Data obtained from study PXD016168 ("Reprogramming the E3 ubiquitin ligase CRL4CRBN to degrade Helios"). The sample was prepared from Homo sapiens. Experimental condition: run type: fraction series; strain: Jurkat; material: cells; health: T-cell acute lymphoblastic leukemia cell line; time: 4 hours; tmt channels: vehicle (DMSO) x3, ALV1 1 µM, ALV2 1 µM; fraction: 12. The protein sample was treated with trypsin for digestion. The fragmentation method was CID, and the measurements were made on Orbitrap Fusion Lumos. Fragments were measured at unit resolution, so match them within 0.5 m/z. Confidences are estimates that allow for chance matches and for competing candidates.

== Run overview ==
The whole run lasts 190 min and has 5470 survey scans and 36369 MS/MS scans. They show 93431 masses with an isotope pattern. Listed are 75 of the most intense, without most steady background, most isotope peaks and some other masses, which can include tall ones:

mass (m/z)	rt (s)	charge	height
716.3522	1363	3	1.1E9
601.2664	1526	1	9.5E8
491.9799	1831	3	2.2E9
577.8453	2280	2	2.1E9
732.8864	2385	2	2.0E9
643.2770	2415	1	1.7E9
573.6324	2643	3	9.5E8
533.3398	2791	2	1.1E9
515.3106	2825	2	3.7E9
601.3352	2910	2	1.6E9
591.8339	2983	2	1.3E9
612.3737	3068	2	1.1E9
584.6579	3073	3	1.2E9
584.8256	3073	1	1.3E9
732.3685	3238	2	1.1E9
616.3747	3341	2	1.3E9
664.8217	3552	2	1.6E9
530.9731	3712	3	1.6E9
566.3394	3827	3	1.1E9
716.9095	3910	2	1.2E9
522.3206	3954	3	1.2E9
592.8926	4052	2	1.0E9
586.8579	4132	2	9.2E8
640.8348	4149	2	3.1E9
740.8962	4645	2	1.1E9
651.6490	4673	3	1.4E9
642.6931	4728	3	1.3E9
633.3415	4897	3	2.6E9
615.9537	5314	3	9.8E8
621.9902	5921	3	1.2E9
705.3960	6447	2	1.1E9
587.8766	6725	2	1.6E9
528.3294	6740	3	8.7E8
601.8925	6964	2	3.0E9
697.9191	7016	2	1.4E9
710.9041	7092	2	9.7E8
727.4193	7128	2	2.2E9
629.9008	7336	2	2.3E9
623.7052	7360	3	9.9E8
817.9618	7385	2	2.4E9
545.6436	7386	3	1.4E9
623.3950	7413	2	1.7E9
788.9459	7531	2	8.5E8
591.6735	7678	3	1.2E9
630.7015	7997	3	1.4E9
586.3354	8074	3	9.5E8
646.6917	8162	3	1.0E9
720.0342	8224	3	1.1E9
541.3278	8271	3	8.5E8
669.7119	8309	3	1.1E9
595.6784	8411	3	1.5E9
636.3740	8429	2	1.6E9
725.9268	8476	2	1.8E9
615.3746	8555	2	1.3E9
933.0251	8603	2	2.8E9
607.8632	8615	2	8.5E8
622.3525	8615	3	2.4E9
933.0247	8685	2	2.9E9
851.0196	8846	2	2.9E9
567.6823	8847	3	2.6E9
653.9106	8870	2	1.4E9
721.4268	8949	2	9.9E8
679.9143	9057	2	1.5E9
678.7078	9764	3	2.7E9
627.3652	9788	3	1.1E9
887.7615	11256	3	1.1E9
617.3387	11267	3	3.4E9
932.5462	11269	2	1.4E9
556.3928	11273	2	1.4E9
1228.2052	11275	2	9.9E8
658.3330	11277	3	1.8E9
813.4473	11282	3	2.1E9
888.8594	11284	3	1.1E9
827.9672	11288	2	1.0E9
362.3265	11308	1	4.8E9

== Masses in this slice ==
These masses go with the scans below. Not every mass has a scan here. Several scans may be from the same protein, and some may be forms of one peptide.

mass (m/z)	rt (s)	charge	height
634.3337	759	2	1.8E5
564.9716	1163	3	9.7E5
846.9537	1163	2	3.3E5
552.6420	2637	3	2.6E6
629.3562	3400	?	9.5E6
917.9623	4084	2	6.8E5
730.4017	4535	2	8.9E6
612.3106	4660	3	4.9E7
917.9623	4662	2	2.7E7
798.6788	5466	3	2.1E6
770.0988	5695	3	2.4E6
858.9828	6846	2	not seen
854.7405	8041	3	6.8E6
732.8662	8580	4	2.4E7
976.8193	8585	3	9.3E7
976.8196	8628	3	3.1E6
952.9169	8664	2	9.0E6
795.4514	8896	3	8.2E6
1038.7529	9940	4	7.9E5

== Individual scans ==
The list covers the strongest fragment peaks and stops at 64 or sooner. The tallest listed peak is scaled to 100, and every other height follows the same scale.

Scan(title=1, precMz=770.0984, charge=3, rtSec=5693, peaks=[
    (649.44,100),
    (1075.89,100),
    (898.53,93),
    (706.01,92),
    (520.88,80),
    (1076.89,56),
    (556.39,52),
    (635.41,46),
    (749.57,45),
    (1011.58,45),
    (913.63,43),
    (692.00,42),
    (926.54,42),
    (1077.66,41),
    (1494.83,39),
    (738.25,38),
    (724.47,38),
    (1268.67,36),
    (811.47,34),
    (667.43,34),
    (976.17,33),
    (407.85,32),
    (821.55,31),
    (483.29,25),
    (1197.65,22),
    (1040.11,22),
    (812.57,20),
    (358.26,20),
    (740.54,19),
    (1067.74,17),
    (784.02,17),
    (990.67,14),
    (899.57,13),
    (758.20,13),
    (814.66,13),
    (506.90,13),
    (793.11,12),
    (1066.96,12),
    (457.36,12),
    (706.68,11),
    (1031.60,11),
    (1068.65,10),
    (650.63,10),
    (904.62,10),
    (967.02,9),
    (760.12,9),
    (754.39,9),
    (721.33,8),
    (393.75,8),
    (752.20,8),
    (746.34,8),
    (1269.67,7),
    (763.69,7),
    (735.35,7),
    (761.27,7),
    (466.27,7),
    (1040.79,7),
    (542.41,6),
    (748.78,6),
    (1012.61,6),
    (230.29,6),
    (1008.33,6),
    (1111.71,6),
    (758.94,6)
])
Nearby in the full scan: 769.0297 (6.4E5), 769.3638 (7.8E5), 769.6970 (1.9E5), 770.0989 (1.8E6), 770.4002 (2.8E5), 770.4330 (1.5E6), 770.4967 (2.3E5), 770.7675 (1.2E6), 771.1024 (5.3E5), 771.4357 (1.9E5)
Assigned peaks: [(483.29, "y_5"), (667.43, "y_7"), (724.47, "y_8"), (811.47, "y_9"), (898.53, "y_10"), (1011.58, "y_11"), (1197.65, "y_12"), (1268.67, "y_13"), (1494.83, "y_15"), (926.54, "y_16++"), (976.17, "y_17++"), (358.26, "b_1"), (457.36, "b_2"), (814.66, "b_3"), (407.85, "b_3++"), (1040.79, "b_5"), (520.88, "b_5++"), (1111.71, "b_6"), (556.39, "b_6++"), (706.01, "b_8++"), (749.57, "b_9++"), (793.11, "b_10++"), (821.55, "b_11++"), (913.63, "b_13++"), (990.67, "b_15++"), (1067.74, "b_17++"), (466.27, "y_5-NH3"), (967.02, "y_17-H2O++"), (740.54, "b_9-H2O++"), (784.02, "b_10-H2O++"), (904.62, "b_13-H2O++"), (649.44, "b_7++ or y_7-H2O"), (812.57, "y_9 isotope"), (899.57, "y_10 isotope"), (1012.61, "y_11 isotope"), (1269.67, "y_13 isotope")]
Rank 1: [+229.1629]-QVK[+229.1629]PEAWLSSGPSPGPGR (confidence 99%)

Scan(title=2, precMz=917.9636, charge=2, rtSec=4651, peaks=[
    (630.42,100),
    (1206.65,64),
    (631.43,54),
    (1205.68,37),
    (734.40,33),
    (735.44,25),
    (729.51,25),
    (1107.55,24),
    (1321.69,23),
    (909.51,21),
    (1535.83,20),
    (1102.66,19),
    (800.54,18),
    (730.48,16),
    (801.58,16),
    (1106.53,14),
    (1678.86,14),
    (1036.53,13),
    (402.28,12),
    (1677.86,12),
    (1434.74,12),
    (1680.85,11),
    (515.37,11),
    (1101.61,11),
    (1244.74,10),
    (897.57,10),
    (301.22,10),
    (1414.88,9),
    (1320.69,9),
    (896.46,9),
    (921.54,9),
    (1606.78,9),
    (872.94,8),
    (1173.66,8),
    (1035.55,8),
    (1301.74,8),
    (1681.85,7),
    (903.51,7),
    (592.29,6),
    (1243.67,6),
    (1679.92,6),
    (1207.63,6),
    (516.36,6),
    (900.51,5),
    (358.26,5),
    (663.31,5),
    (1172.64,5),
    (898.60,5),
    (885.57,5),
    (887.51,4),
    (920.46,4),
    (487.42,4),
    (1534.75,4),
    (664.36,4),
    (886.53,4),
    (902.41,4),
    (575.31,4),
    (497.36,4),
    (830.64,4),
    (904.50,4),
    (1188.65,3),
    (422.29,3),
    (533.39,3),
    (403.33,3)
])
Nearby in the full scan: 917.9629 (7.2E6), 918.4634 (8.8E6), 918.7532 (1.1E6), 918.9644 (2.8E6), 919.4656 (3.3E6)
Assigned peaks: [(422.29, "y_3"), (592.29, "y_5"), (663.31, "y_6"), (734.40, "y_7"), (920.46, "y_9"), (1035.55, "y_10"), (1106.53, "y_11"), (1205.68, "y_12"), (1320.69, "y_13"), (1534.75, "y_15"), (301.22, "b_1"), (402.28, "b_2"), (515.37, "b_3"), (630.42, "b_4"), (729.51, "b_5"), (800.54, "b_6"), (1101.61, "b_9"), (1172.64, "b_10"), (1243.67, "b_11"), (575.31, "y_5-NH3"), (902.41, "y_9-H2O"), (903.51, "y_9-NH3"), (1188.65, "y_12-NH3"), (497.36, "b_3-H2O"), (897.57, "b_7-H2O"), (487.42, "a_3"), (887.51, "a_7"), (403.33, "b_2 isotope"), (631.43, "b_4 isotope"), (898.60, "b_7-H2O isotope"), (904.50, "y_9-NH3 isotope")]
Rank 1: [+229.1629]-ATLDVADGEAAGLSC[+57.0215]R (confidence 99%)

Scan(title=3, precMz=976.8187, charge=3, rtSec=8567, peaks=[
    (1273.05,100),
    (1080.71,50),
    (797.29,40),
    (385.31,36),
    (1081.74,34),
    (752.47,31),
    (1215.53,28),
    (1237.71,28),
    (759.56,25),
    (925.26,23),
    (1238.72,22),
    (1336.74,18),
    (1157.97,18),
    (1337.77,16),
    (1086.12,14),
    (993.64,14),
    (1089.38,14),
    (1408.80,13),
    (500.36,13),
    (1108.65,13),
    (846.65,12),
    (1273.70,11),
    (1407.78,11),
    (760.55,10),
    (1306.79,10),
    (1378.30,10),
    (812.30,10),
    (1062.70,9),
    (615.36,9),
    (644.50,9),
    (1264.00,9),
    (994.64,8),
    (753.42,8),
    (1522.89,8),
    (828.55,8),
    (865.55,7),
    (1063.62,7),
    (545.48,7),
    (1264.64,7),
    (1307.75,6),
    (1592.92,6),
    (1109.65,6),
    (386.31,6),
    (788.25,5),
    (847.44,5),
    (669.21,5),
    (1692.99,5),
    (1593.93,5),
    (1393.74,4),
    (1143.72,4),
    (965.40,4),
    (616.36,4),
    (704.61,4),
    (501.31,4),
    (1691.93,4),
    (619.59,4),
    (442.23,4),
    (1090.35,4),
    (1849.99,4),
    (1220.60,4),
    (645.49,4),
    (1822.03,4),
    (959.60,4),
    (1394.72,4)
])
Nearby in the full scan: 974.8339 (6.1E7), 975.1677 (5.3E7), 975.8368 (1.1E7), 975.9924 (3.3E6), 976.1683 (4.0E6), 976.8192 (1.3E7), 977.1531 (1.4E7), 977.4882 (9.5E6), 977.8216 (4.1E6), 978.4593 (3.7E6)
Assigned peaks: [(385.31, "y_3"), (500.36, "y_4"), (615.36, "y_5"), (752.47, "y_6"), (865.55, "y_7"), (1108.65, "y_9"), (1237.71, "y_10"), (619.59, "y_10++"), (1336.74, "y_11"), (1407.78, "y_12"), (704.61, "y_12++"), (812.30, "y_14++"), (925.26, "y_16++"), (545.48, "b_3"), (644.50, "b_4"), (759.56, "b_5"), (993.64, "b_7"), (1080.71, "b_8"), (1306.79, "b_10"), (1393.74, "b_11"), (1592.92, "b_13"), (797.29, "b_13++"), (1691.93, "b_14"), (1089.38, "b_18++"), (1157.97, "b_19++"), (1215.53, "b_20++"), (1273.05, "b_21++"), (1220.60, "y_10-NH3"), (959.60, "y_17-H2O++"), (828.55, "b_6-H2O"), (1062.70, "b_8-H2O"), (846.65, "b_6 or b_14++"), (1264.00, "b_21-H2O++ or b_21-NH3++"), (386.31, "y_3 isotope"), (501.31, "y_4 isotope"), (616.36, "y_5 isotope"), (645.49, "b_4 isotope"), (753.42, "y_6 isotope"), (760.55, "b_5 isotope"), (994.64, "b_7 isotope"), (1063.62, "b_8-H2O isotope"), (1081.74, "b_8 isotope"), (1109.65, "y_9 isotope"), (1238.72, "y_10 isotope"), (1307.75, "b_10 isotope"), (1337.77, "y_11 isotope"), (1394.72, "b_11 isotope"), (1593.93, "b_13 isotope"), (1692.99, "b_14 isotope")]
Rank 1: [+229.1629]-TTLVDSFSPESQAVEENIHDDPIR (confidence 99%)

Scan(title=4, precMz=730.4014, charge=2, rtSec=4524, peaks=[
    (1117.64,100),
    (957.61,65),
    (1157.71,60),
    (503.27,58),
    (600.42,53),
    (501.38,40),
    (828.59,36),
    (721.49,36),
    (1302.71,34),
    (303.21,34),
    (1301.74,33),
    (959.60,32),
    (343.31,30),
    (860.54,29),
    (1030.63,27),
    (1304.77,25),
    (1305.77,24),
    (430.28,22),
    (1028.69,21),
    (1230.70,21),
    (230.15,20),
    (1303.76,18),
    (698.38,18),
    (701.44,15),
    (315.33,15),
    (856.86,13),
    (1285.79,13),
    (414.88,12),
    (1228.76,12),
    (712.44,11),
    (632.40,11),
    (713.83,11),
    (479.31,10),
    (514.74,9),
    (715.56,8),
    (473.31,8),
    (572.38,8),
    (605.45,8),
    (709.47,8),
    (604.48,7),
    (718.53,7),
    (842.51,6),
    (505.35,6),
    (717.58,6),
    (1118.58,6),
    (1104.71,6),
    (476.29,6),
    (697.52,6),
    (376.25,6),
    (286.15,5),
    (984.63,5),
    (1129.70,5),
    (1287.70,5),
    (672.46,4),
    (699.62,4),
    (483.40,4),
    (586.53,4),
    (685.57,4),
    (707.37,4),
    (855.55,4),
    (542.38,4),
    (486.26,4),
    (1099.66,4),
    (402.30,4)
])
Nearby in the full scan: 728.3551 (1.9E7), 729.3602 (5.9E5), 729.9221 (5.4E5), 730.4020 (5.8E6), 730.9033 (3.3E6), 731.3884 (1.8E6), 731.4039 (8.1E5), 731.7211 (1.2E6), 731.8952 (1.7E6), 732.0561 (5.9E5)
Assigned peaks: [(303.21, "y_3"), (503.27, "y_5"), (632.40, "y_6"), (860.54, "y_8"), (959.60, "y_9"), (1030.63, "y_10"), (1117.64, "y_11"), (343.31, "b_1"), (430.28, "b_2"), (501.38, "b_3"), (600.42, "b_4"), (828.59, "b_6"), (957.61, "b_7"), (1028.69, "b_8"), (1157.71, "b_9"), (1228.76, "b_10"), (1285.79, "b_11"), (286.15, "y_3-NH3"), (486.26, "y_5-NH3"), (842.51, "y_8-H2O"), (1099.66, "y_11-H2O"), (483.40, "b_3-H2O"), (712.44, "b_5-NH3"), (315.33, "a_1"), (402.30, "a_2"), (473.31, "a_3"), (572.38, "a_4"), (701.44, "a_5"), (1129.70, "a_9"), (721.49, "parent-H2O++"), (1118.58, "y_11 isotope")]
Rank 1: [+229.1629]-LSAVEVEAEAGR (confidence 99%)

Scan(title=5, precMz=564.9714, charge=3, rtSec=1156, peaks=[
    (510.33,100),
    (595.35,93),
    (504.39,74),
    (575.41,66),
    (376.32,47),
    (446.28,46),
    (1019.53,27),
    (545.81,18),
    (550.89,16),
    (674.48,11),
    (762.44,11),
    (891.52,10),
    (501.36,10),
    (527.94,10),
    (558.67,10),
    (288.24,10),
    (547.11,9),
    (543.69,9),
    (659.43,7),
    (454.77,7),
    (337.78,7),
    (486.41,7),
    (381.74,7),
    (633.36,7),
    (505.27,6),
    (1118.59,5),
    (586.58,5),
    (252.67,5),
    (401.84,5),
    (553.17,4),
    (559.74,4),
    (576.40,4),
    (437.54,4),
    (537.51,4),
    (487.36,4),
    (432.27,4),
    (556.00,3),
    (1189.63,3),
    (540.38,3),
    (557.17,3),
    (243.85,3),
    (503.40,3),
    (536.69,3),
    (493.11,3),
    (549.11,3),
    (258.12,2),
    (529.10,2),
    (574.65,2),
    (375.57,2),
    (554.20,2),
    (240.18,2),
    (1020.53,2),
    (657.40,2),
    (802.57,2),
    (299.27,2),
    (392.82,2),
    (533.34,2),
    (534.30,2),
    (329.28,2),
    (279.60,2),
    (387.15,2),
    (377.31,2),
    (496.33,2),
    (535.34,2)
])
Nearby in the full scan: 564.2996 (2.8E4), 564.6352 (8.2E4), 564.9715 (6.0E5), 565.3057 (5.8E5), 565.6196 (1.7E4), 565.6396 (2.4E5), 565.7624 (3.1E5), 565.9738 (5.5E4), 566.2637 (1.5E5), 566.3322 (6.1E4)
Assigned peaks: [(376.32, "y_1"), (504.39, "y_2"), (252.67, "y_2++"), (575.41, "y_3"), (288.24, "y_3++"), (674.48, "y_4"), (337.78, "y_4++"), (802.57, "y_5"), (401.84, "y_5++"), (633.36, "b_3"), (762.44, "b_4"), (891.52, "b_5"), (446.28, "b_5++"), (1019.53, "b_6"), (510.33, "b_6++"), (1118.59, "b_7"), (1189.63, "b_8"), (595.35, "b_8++"), (501.36, "b_6-H2O++"), (550.89, "b_7-H2O++"), (377.31, "y_1 isotope"), (505.27, "y_2 isotope"), (576.40, "y_3 isotope"), (1020.53, "b_6 isotope")]
Rank 1: [+229.1629]-QQM[+15.9949]EEQVAQK[+229.1629] (confidence 99%)

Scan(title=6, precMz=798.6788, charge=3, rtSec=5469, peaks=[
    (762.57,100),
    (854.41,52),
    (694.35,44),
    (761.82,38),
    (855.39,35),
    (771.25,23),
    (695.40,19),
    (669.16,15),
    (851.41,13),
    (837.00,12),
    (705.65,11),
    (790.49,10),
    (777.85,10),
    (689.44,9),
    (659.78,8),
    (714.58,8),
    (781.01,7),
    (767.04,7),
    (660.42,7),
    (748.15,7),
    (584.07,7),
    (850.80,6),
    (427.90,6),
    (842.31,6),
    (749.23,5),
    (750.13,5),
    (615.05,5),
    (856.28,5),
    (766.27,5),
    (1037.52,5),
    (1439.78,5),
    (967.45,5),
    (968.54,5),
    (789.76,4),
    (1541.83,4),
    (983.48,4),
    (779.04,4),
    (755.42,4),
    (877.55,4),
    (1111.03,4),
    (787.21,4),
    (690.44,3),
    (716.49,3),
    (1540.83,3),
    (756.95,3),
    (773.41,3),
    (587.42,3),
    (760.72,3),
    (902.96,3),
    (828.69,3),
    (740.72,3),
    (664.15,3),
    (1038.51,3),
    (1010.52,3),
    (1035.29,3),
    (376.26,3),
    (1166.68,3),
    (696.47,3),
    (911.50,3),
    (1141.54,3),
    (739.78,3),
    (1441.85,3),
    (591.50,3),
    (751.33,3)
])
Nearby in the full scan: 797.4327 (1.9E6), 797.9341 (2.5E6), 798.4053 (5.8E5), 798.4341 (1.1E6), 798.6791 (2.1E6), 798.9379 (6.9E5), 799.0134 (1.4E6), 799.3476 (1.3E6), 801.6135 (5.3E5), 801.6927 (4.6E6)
Assigned peaks: [(694.35, "y_5"), (854.41, "y_6"), (967.45, "y_7"), (615.05, "y_9++"), (689.44, "b_4"), (790.49, "b_5"), (877.55, "b_6"), (1037.52, "b_7"), (1166.68, "b_8"), (714.58, "b_10++"), (1540.83, "b_11"), (771.25, "b_11++"), (773.41, "b_5-NH3"), (705.65, "b_10-H2O++"), (761.82, "b_11-H2O++"), (690.44, "b_4 isotope"), (695.40, "y_5 isotope"), (855.39, "y_6 isotope"), (1038.51, "b_7 isotope"), (1541.83, "b_11 isotope")]
Rank 1: [+229.1629]-M[+15.9949]QALTSC[+57.0215]EC[+57.0215]TIC[+57.0215]PDC[+57.0215]FR (confidence 99%)

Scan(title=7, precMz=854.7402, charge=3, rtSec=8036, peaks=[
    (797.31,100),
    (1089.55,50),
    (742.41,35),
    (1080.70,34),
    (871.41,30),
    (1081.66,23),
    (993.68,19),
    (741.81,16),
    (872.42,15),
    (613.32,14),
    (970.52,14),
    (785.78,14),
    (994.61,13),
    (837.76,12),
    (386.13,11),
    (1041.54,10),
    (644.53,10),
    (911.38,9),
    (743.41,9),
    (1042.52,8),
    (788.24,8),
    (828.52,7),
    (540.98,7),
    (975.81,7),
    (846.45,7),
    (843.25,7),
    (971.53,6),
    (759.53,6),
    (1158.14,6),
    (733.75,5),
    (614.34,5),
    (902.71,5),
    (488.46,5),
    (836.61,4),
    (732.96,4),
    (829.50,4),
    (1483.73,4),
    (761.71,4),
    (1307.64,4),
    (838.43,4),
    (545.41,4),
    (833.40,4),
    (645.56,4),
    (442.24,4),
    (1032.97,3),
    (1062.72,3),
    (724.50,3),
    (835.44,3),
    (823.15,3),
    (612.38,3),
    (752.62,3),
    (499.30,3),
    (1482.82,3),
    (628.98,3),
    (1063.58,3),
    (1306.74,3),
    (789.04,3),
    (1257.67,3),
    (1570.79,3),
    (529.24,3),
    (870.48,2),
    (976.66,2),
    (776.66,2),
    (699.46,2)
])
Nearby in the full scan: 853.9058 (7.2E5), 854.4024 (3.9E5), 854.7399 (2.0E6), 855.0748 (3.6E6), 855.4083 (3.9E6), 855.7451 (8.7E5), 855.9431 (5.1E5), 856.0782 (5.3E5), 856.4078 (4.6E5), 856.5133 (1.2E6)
Relative to scan 3, the neutral mass is about 366.24 Da lighter. Recurring here: scan 3's b_3, b_4, b_5, b_7, b_8, b_10 and b_13++. Moved by the same mass: that scan's y_6 to 386.13 (y_3 here), y_7 to 499.30 (y_4 here), y_9 to 742.41 (y_6 here), y_10 to 871.41 (y_7 here), y_11 to 970.52 (y_8 here).
Assigned peaks: [(386.13, "y_3"), (499.30, "y_4"), (613.32, "y_5"), (742.41, "y_6"), (871.41, "y_7"), (970.52, "y_8"), (1041.54, "y_9"), (628.98, "y_11++"), (1482.82, "y_13"), (741.81, "y_13++"), (785.78, "y_14++"), (545.41, "b_3"), (644.53, "b_4"), (759.53, "b_5"), (993.68, "b_7"), (1080.70, "b_8"), (1306.74, "b_10"), (761.71, "b_12++"), (797.31, "b_13++"), (911.38, "b_15++"), (828.52, "b_6-H2O"), (1062.72, "b_8-H2O"), (837.76, "b_14-H2O++"), (614.34, "y_5 isotope"), (645.56, "b_4 isotope"), (743.41, "y_6 isotope"), (829.50, "b_6-H2O isotope"), (872.42, "y_7 isotope"), (971.53, "y_8 isotope"), (994.61, "b_7 isotope"), (1042.52, "y_9 isotope"), (1081.66, "b_8 isotope")]
Rank 1: [+229.1629]-TTLVDSFSPESQAVEENIHDD (confidence 99%)

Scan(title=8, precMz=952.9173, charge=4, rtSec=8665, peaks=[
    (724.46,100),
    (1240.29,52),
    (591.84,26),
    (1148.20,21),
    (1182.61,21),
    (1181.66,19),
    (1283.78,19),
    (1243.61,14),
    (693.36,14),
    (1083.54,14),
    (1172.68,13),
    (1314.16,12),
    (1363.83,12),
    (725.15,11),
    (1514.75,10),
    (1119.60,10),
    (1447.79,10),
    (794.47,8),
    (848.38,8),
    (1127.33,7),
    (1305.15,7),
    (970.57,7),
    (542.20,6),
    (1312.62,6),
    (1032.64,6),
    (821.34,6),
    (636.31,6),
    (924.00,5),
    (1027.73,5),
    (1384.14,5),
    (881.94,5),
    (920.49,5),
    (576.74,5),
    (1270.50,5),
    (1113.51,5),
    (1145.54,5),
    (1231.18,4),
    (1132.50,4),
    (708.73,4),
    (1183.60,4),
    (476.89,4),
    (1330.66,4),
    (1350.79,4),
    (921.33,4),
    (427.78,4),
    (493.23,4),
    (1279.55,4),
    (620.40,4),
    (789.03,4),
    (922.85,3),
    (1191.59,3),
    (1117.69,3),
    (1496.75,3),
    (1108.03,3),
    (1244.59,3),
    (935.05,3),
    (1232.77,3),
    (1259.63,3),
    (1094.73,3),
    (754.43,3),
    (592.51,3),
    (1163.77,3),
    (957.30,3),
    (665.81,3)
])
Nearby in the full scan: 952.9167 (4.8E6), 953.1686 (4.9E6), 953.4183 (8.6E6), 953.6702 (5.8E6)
Assigned peaks: [(636.31, "y_5"), (693.36, "y_6"), (794.47, "y_7"), (1182.61, "y_10"), (591.84, "y_10++"), (1350.79, "y_12"), (1447.79, "y_13"), (724.46, "y_13++"), (789.03, "y_14++"), (881.94, "y_16++"), (1027.73, "y_19++"), (1148.20, "y_22++"), (1191.59, "y_23++"), (1240.29, "y_24++"), (1283.78, "y_25++"), (1363.83, "y_26++"), (754.43, "b_5"), (970.57, "b_7"), (1083.54, "b_8"), (1243.61, "b_9"), (1330.66, "b_10"), (1514.75, "b_12"), (1231.18, "y_24-H2O++"), (1145.54, "b_9-H3PO4"), (1232.77, "b_10-H3PO4"), (1312.62, "b_10-H2O"), (1496.75, "b_12-H2O"), (1108.03, "b_20-H2O++"), (1132.50, "b_21-H3PO4++"), (1172.68, "b_21-H2O++"), (1305.15, "b_24-H2O++"), (1183.60, "y_10 isotope"), (1244.59, "b_9 isotope")]
Rank 1: [+229.1629]-QAS[+79.9663]TGSELC[+57.0215]SPSPGSGSFGEEPPAPQYTGPFC[+57.0215]GR (confidence 45%); alternatively [+229.1629]-QASTGS[+79.9663]ELC[+57.0215]SPSPGSGSFGEEPPAPQYTGPFC[+57.0215]GR (confidence 30%); alternatively [+229.1629]-QAST[+79.9663]GSELC[+57.0215]SPSPGSGSFGEEPPAPQYTGPFC[+57.0215]GR (confidence 10%)

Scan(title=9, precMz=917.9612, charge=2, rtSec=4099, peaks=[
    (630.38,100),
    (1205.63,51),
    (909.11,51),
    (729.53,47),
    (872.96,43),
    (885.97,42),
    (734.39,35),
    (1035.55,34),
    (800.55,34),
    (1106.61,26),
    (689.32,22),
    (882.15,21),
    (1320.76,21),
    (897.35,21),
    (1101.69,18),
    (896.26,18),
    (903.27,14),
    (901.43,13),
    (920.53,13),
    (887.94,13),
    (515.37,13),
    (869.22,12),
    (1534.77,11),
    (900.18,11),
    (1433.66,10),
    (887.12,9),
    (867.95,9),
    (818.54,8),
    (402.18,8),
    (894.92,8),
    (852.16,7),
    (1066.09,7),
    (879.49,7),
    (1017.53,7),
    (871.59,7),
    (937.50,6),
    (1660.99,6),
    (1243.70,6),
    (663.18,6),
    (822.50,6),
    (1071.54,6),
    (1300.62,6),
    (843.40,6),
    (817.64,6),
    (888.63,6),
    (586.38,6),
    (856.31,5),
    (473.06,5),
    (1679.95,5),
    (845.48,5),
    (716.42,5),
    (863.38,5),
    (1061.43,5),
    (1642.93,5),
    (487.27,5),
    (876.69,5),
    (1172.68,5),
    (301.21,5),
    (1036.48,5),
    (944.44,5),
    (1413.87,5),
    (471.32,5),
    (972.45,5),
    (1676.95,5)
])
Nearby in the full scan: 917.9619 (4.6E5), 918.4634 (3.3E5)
Same precursor as scan 2, but 9 min earlier. Recurring here: that scan's b_11, y_7, y_9, y_10, y_11, y_12, y_13 and y_15.
Assigned peaks: [(734.39, "y_7"), (863.38, "y_8"), (920.53, "y_9"), (1035.55, "y_10"), (1106.61, "y_11"), (1205.63, "y_12"), (1320.76, "y_13"), (1433.66, "y_14"), (1534.77, "y_15"), (301.21, "b_1"), (515.37, "b_3"), (630.38, "b_4"), (729.53, "b_5"), (800.55, "b_6"), (972.45, "b_8"), (1101.69, "b_9"), (1172.68, "b_10"), (1243.70, "b_11"), (1300.62, "b_12"), (1413.87, "b_13"), (1660.99, "b_15"), (716.42, "y_7-H2O"), (845.48, "y_8-H2O"), (1017.53, "y_10-H2O"), (1642.93, "b_15-H2O"), (487.27, "a_3"), (909.11, "parent-H2O++"), (1036.48, "y_10 isotope")]
Rank 1: [+229.1629]-ATLDVADGEAAGLSC[+57.0215]R (confidence 99%)

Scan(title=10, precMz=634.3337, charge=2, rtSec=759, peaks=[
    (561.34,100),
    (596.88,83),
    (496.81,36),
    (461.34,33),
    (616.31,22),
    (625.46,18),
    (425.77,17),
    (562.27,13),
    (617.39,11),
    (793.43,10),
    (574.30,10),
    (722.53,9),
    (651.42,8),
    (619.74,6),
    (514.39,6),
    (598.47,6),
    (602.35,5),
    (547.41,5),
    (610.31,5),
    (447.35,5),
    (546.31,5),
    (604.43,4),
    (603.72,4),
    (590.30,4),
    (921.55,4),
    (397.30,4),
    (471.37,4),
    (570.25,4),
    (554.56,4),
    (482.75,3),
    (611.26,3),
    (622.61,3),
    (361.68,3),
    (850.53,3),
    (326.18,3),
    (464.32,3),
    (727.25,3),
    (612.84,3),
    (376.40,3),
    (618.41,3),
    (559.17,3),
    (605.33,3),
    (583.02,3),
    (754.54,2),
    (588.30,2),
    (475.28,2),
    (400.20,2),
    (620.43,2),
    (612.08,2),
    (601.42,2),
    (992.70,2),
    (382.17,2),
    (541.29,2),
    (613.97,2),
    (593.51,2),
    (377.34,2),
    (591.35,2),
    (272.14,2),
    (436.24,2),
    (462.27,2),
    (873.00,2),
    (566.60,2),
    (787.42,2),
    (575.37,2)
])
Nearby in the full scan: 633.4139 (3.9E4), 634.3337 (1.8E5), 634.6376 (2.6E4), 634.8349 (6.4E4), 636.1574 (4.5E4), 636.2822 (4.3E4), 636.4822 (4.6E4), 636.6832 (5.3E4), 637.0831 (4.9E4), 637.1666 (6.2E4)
Assigned peaks: [(475.28, "y_6"), (546.31, "y_7"), (754.54, "y_9"), (514.39, "b_3"), (651.42, "b_4"), (722.53, "b_5"), (793.43, "b_6"), (850.53, "b_7"), (425.77, "b_7++"), (921.55, "b_8"), (461.34, "b_8++"), (992.70, "b_9"), (496.81, "b_9++"), (561.34, "b_10++"), (596.88, "b_11++"), (400.20, "y_5-H2O"), (397.30, "b_2-H2O"), (625.46, "parent-H2O++")]
Rank 1: [+229.1629]-QGVHAAGAAEAG (confidence 99%)

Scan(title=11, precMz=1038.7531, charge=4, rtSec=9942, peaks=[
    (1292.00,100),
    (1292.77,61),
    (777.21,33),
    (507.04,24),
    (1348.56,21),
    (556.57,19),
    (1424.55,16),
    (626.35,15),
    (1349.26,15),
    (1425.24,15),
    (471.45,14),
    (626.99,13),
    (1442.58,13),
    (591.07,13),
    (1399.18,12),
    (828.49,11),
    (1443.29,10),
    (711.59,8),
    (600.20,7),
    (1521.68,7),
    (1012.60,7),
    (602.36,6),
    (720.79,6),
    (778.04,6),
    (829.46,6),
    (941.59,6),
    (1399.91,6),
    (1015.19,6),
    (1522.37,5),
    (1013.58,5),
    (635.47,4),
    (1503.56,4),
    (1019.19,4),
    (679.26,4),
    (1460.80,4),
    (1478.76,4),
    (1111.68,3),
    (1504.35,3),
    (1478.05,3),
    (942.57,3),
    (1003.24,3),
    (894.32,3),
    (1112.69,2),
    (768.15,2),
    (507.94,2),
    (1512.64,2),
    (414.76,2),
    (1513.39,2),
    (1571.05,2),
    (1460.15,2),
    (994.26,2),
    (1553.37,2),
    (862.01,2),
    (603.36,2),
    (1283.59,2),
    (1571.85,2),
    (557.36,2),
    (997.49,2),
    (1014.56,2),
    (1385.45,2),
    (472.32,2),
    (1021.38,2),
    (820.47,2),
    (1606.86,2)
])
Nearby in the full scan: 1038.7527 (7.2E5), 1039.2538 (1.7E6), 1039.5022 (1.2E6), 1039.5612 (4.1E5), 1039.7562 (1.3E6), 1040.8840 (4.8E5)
Assigned peaks: [(1348.56, "y_12"), (994.26, "y_18++"), (1292.00, "y_23++"), (1442.58, "y_26++"), (1478.05, "y_27++"), (602.36, "b_3"), (828.49, "b_5"), (941.59, "b_6"), (471.45, "b_6++"), (1012.60, "b_7"), (507.04, "b_7++"), (1111.68, "b_8"), (556.57, "b_8++"), (777.21, "b_13-H2O++"), (603.36, "b_3 isotope"), (829.46, "b_5 isotope"), (942.57, "b_6 isotope"), (1013.58, "b_7 isotope"), (1112.69, "b_8 isotope")]
Rank 1: [+229.1629]-EENPEIAVSASTIPEQIQSLSVHDSQGPPNAN[+0.9840]EDYR (confidence 55%); alternatively [+229.1629]-EENPEIAVSASTIPEQIQSLSVHDSQGPPN[+0.9840]ANEDYR (confidence 15%); alternatively [+229.1629]-EENPEIAVSASTIPEQIQSLSVHDSQ[+0.9840]GPPNANEDYR (confidence 10%)

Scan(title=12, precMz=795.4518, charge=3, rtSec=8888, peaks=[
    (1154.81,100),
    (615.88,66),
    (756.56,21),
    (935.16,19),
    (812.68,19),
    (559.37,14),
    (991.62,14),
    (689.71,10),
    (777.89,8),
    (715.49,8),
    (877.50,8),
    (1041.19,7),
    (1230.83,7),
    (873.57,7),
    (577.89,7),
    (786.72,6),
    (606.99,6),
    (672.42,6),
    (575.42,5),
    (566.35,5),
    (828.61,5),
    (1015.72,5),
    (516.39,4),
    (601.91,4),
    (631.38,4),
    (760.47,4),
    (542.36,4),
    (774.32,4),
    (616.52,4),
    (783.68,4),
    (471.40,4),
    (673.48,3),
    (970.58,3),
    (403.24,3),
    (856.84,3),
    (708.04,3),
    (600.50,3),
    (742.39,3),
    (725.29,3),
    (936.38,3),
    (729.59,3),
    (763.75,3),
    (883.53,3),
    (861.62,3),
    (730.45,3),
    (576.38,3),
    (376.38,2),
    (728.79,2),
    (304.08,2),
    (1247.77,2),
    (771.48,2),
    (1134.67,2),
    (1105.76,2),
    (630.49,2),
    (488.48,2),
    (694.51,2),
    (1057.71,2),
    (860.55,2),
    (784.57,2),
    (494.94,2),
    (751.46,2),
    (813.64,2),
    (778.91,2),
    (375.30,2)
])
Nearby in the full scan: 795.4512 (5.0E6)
Assigned peaks: [(715.49, "y_6"), (812.68, "y_7"), (883.53, "y_8"), (970.58, "y_9"), (1057.71, "y_10"), (1154.81, "y_11"), (577.89, "y_11++"), (756.56, "y_12++"), (935.16, "y_15++"), (991.62, "y_16++"), (1041.19, "y_17++"), (403.24, "b_4"), (516.39, "b_5"), (631.38, "b_6"), (760.47, "b_7"), (873.57, "b_8"), (1230.83, "b_9"), (615.88, "b_9++"), (708.04, "b_11++"), (1105.76, "b_19++"), (813.64, "y_7 isotope")]
Rank 1: FGVVLDEIK[+229.1629]PSSAPELQAVR (confidence 99%)

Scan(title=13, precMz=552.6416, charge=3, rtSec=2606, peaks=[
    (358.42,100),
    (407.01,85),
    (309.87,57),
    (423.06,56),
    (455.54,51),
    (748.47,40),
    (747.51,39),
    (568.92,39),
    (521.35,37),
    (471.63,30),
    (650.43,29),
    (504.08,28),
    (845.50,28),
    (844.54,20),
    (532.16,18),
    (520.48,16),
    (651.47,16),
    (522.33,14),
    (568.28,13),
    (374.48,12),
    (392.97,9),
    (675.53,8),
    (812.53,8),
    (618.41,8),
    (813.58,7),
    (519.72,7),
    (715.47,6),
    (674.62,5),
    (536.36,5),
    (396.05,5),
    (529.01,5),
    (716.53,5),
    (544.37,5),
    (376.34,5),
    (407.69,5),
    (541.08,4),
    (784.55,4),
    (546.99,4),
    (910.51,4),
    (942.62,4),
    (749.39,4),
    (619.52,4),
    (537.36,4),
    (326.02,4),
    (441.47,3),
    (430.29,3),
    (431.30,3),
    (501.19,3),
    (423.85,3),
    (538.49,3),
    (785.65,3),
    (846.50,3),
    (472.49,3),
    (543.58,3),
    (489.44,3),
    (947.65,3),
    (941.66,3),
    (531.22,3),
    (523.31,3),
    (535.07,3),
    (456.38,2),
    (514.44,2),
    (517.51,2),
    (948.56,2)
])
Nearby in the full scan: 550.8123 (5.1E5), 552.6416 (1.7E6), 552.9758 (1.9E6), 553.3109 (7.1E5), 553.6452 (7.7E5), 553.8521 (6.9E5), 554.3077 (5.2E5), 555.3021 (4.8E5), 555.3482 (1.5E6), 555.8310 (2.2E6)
Assigned peaks: [(504.08, "y_4"), (618.41, "y_5"), (309.87, "y_5++"), (715.47, "y_6"), (358.42, "y_6++"), (812.53, "y_7"), (407.01, "y_7++"), (455.54, "y_8++"), (529.01, "y_9++"), (747.51, "b_4"), (374.48, "b_4++"), (844.54, "b_5"), (423.06, "b_5++"), (941.66, "b_6"), (471.63, "b_6++ or b_2"), (568.28, "b_8-H2O++ or b_8-NH3++"), (619.52, "y_5 isotope")]
Rank 1: K[+229.1629]IEFPPPNEEAR (confidence 40%)

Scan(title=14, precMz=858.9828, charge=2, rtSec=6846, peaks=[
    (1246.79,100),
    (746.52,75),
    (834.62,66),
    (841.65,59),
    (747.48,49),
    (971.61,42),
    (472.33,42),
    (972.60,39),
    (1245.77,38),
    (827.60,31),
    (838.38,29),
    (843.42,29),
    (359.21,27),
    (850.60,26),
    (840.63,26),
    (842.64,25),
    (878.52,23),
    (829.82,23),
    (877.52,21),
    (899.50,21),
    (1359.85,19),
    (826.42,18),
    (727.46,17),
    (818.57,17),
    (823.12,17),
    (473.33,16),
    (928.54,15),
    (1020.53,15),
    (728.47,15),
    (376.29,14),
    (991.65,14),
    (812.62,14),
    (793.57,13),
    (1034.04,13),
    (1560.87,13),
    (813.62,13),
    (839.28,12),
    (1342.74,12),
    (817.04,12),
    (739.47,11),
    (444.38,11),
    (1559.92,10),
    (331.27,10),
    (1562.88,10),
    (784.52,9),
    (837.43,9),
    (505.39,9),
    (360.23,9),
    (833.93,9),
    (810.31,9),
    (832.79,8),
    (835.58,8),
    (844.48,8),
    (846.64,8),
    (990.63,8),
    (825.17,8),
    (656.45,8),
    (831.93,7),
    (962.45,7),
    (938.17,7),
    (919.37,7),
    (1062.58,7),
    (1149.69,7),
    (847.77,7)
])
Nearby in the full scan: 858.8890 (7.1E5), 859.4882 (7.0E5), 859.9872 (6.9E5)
Assigned peaks: [(376.29, "y_1"), (505.39, "y_2"), (746.52, "y_5"), (877.52, "y_6"), (990.63, "y_7"), (1245.77, "y_10"), (359.21, "b_1"), (472.33, "b_2"), (656.45, "b_4"), (727.46, "b_5"), (840.63, "b_6"), (971.61, "b_7"), (331.27, "a_1"), (444.38, "a_2"), (360.23, "b_1 isotope"), (473.33, "b_2 isotope")]
Rank 1: [+229.1629]-ELPSAIMPGSEK[+229.1629] (confidence 99%)

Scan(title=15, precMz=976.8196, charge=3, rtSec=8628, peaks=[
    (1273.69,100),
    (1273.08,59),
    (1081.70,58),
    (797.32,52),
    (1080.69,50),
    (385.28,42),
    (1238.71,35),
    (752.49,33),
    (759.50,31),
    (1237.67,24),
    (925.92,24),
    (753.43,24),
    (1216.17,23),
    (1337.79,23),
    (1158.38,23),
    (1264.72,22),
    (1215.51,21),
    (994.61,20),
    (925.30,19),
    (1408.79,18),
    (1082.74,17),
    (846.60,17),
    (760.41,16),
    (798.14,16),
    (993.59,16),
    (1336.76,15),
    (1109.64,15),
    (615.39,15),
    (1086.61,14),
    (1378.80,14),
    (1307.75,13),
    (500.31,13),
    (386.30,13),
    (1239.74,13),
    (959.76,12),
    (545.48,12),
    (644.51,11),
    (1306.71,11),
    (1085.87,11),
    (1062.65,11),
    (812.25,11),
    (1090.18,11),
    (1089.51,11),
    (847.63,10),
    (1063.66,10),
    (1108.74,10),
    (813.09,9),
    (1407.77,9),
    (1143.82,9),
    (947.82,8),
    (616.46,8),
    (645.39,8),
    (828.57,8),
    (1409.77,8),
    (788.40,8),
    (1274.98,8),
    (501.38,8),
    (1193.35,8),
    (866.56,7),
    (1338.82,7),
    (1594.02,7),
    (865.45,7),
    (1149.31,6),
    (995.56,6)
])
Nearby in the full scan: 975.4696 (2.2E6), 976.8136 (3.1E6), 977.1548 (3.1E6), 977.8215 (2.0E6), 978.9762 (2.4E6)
Same precursor as scan 3. The peaks in common include that scan's y_6, y_7, y_9, y_10, y_11, y_12, y_14++ and y_16++.
Assigned peaks: [(385.28, "y_3"), (500.31, "y_4"), (615.39, "y_5"), (752.49, "y_6"), (865.45, "y_7"), (1108.74, "y_9"), (1237.67, "y_10"), (1336.76, "y_11"), (1407.77, "y_12"), (812.25, "y_14++"), (925.30, "y_16++"), (1085.87, "y_19++"), (545.48, "b_3"), (644.51, "b_4"), (759.50, "b_5"), (993.59, "b_7"), (1080.69, "b_8"), (1306.71, "b_10"), (797.32, "b_13++"), (1089.51, "b_18++"), (1215.51, "b_20++"), (1273.08, "b_21++"), (959.76, "y_17-H2O++"), (828.57, "b_6-H2O"), (1062.65, "b_8-H2O"), (846.60, "b_6 or b_14++"), (386.30, "y_3 isotope"), (760.41, "b_5 isotope")]
Rank 1: [+229.1629]-TTLVDSFSPESQAVEENIHDDPIR (confidence 99%)

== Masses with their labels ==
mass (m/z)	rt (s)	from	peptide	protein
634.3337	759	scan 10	[+229.1629]-QGVHAAGAAEAG	ZC3HAV1L
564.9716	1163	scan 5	[+229.1629]-QQM[+15.9949]EEQVAQK[+229.1629]	SWAP70
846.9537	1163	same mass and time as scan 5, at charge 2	[+229.1629]-QQM[+15.9949]EEQVAQK[+229.1629]	SWAP70
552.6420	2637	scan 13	K[+229.1629]IEFPPPNEEAR (only a guess)	PSMC5, if the peptide is right
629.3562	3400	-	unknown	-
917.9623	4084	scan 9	[+229.1629]-ATLDVADGEAAGLSC[+57.0215]R	CD1B
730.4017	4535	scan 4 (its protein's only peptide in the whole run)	[+229.1629]-LSAVEVEAEAGR	TEDC2 (rests on one peptide)
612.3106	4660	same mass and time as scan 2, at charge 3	[+229.1629]-ATLDVADGEAAGLSC[+57.0215]R	CD1B
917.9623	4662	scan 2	[+229.1629]-ATLDVADGEAAGLSC[+57.0215]R	CD1B
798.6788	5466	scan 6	[+229.1629]-M[+15.9949]QALTSC[+57.0215]EC[+57.0215]TIC[+57.0215]PDC[+57.0215]FR	RNF31
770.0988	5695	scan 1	[+229.1629]-QVK[+229.1629]PEAWLSSGPSPGPGR	CD1B
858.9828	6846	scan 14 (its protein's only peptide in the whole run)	[+229.1629]-ELPSAIMPGSEK[+229.1629]	NEK4 (rests on one peptide)
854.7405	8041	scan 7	[+229.1629]-TTLVDSFSPESQAVEENIHDD	TRAT1
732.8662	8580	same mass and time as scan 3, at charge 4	[+229.1629]-TTLVDSFSPESQAVEENIHDDPIR	TRAT1
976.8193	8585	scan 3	[+229.1629]-TTLVDSFSPESQAVEENIHDDPIR	TRAT1
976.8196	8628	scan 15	[+229.1629]-TTLVDSFSPESQAVEENIHDDPIR	TRAT1
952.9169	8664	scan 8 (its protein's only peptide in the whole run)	[+229.1629]-QAS[+79.9663]TGSELC[+57.0215]SPSPGSGSFGEEPPAPQYTGPFC[+57.0215]GR (site uncertain)	SASH3 (rests on one peptide)
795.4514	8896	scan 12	FGVVLDEIK[+229.1629]PSSAPELQAVR	COPE
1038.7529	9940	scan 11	[+229.1629]-EENPEIAVSASTIPEQIQSLSVHDSQGPPNAN[+0.9840]EDYR (uncertain)	STK39, if the peptide is right

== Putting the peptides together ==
- Scans 1, 2 and 9: 2 peptides of T-cell surface glycoprotein CD1b (CD1B, P29016). These scans cover residues 202-219 and 265-280 of its 333 residues.
- Scans 3, 7 and 15: 2 peptides of T-cell receptor-associated transmembrane adapter 1 (TRAT1, Q6PIZ9). These scans cover residues 150-173 of its 186 residues.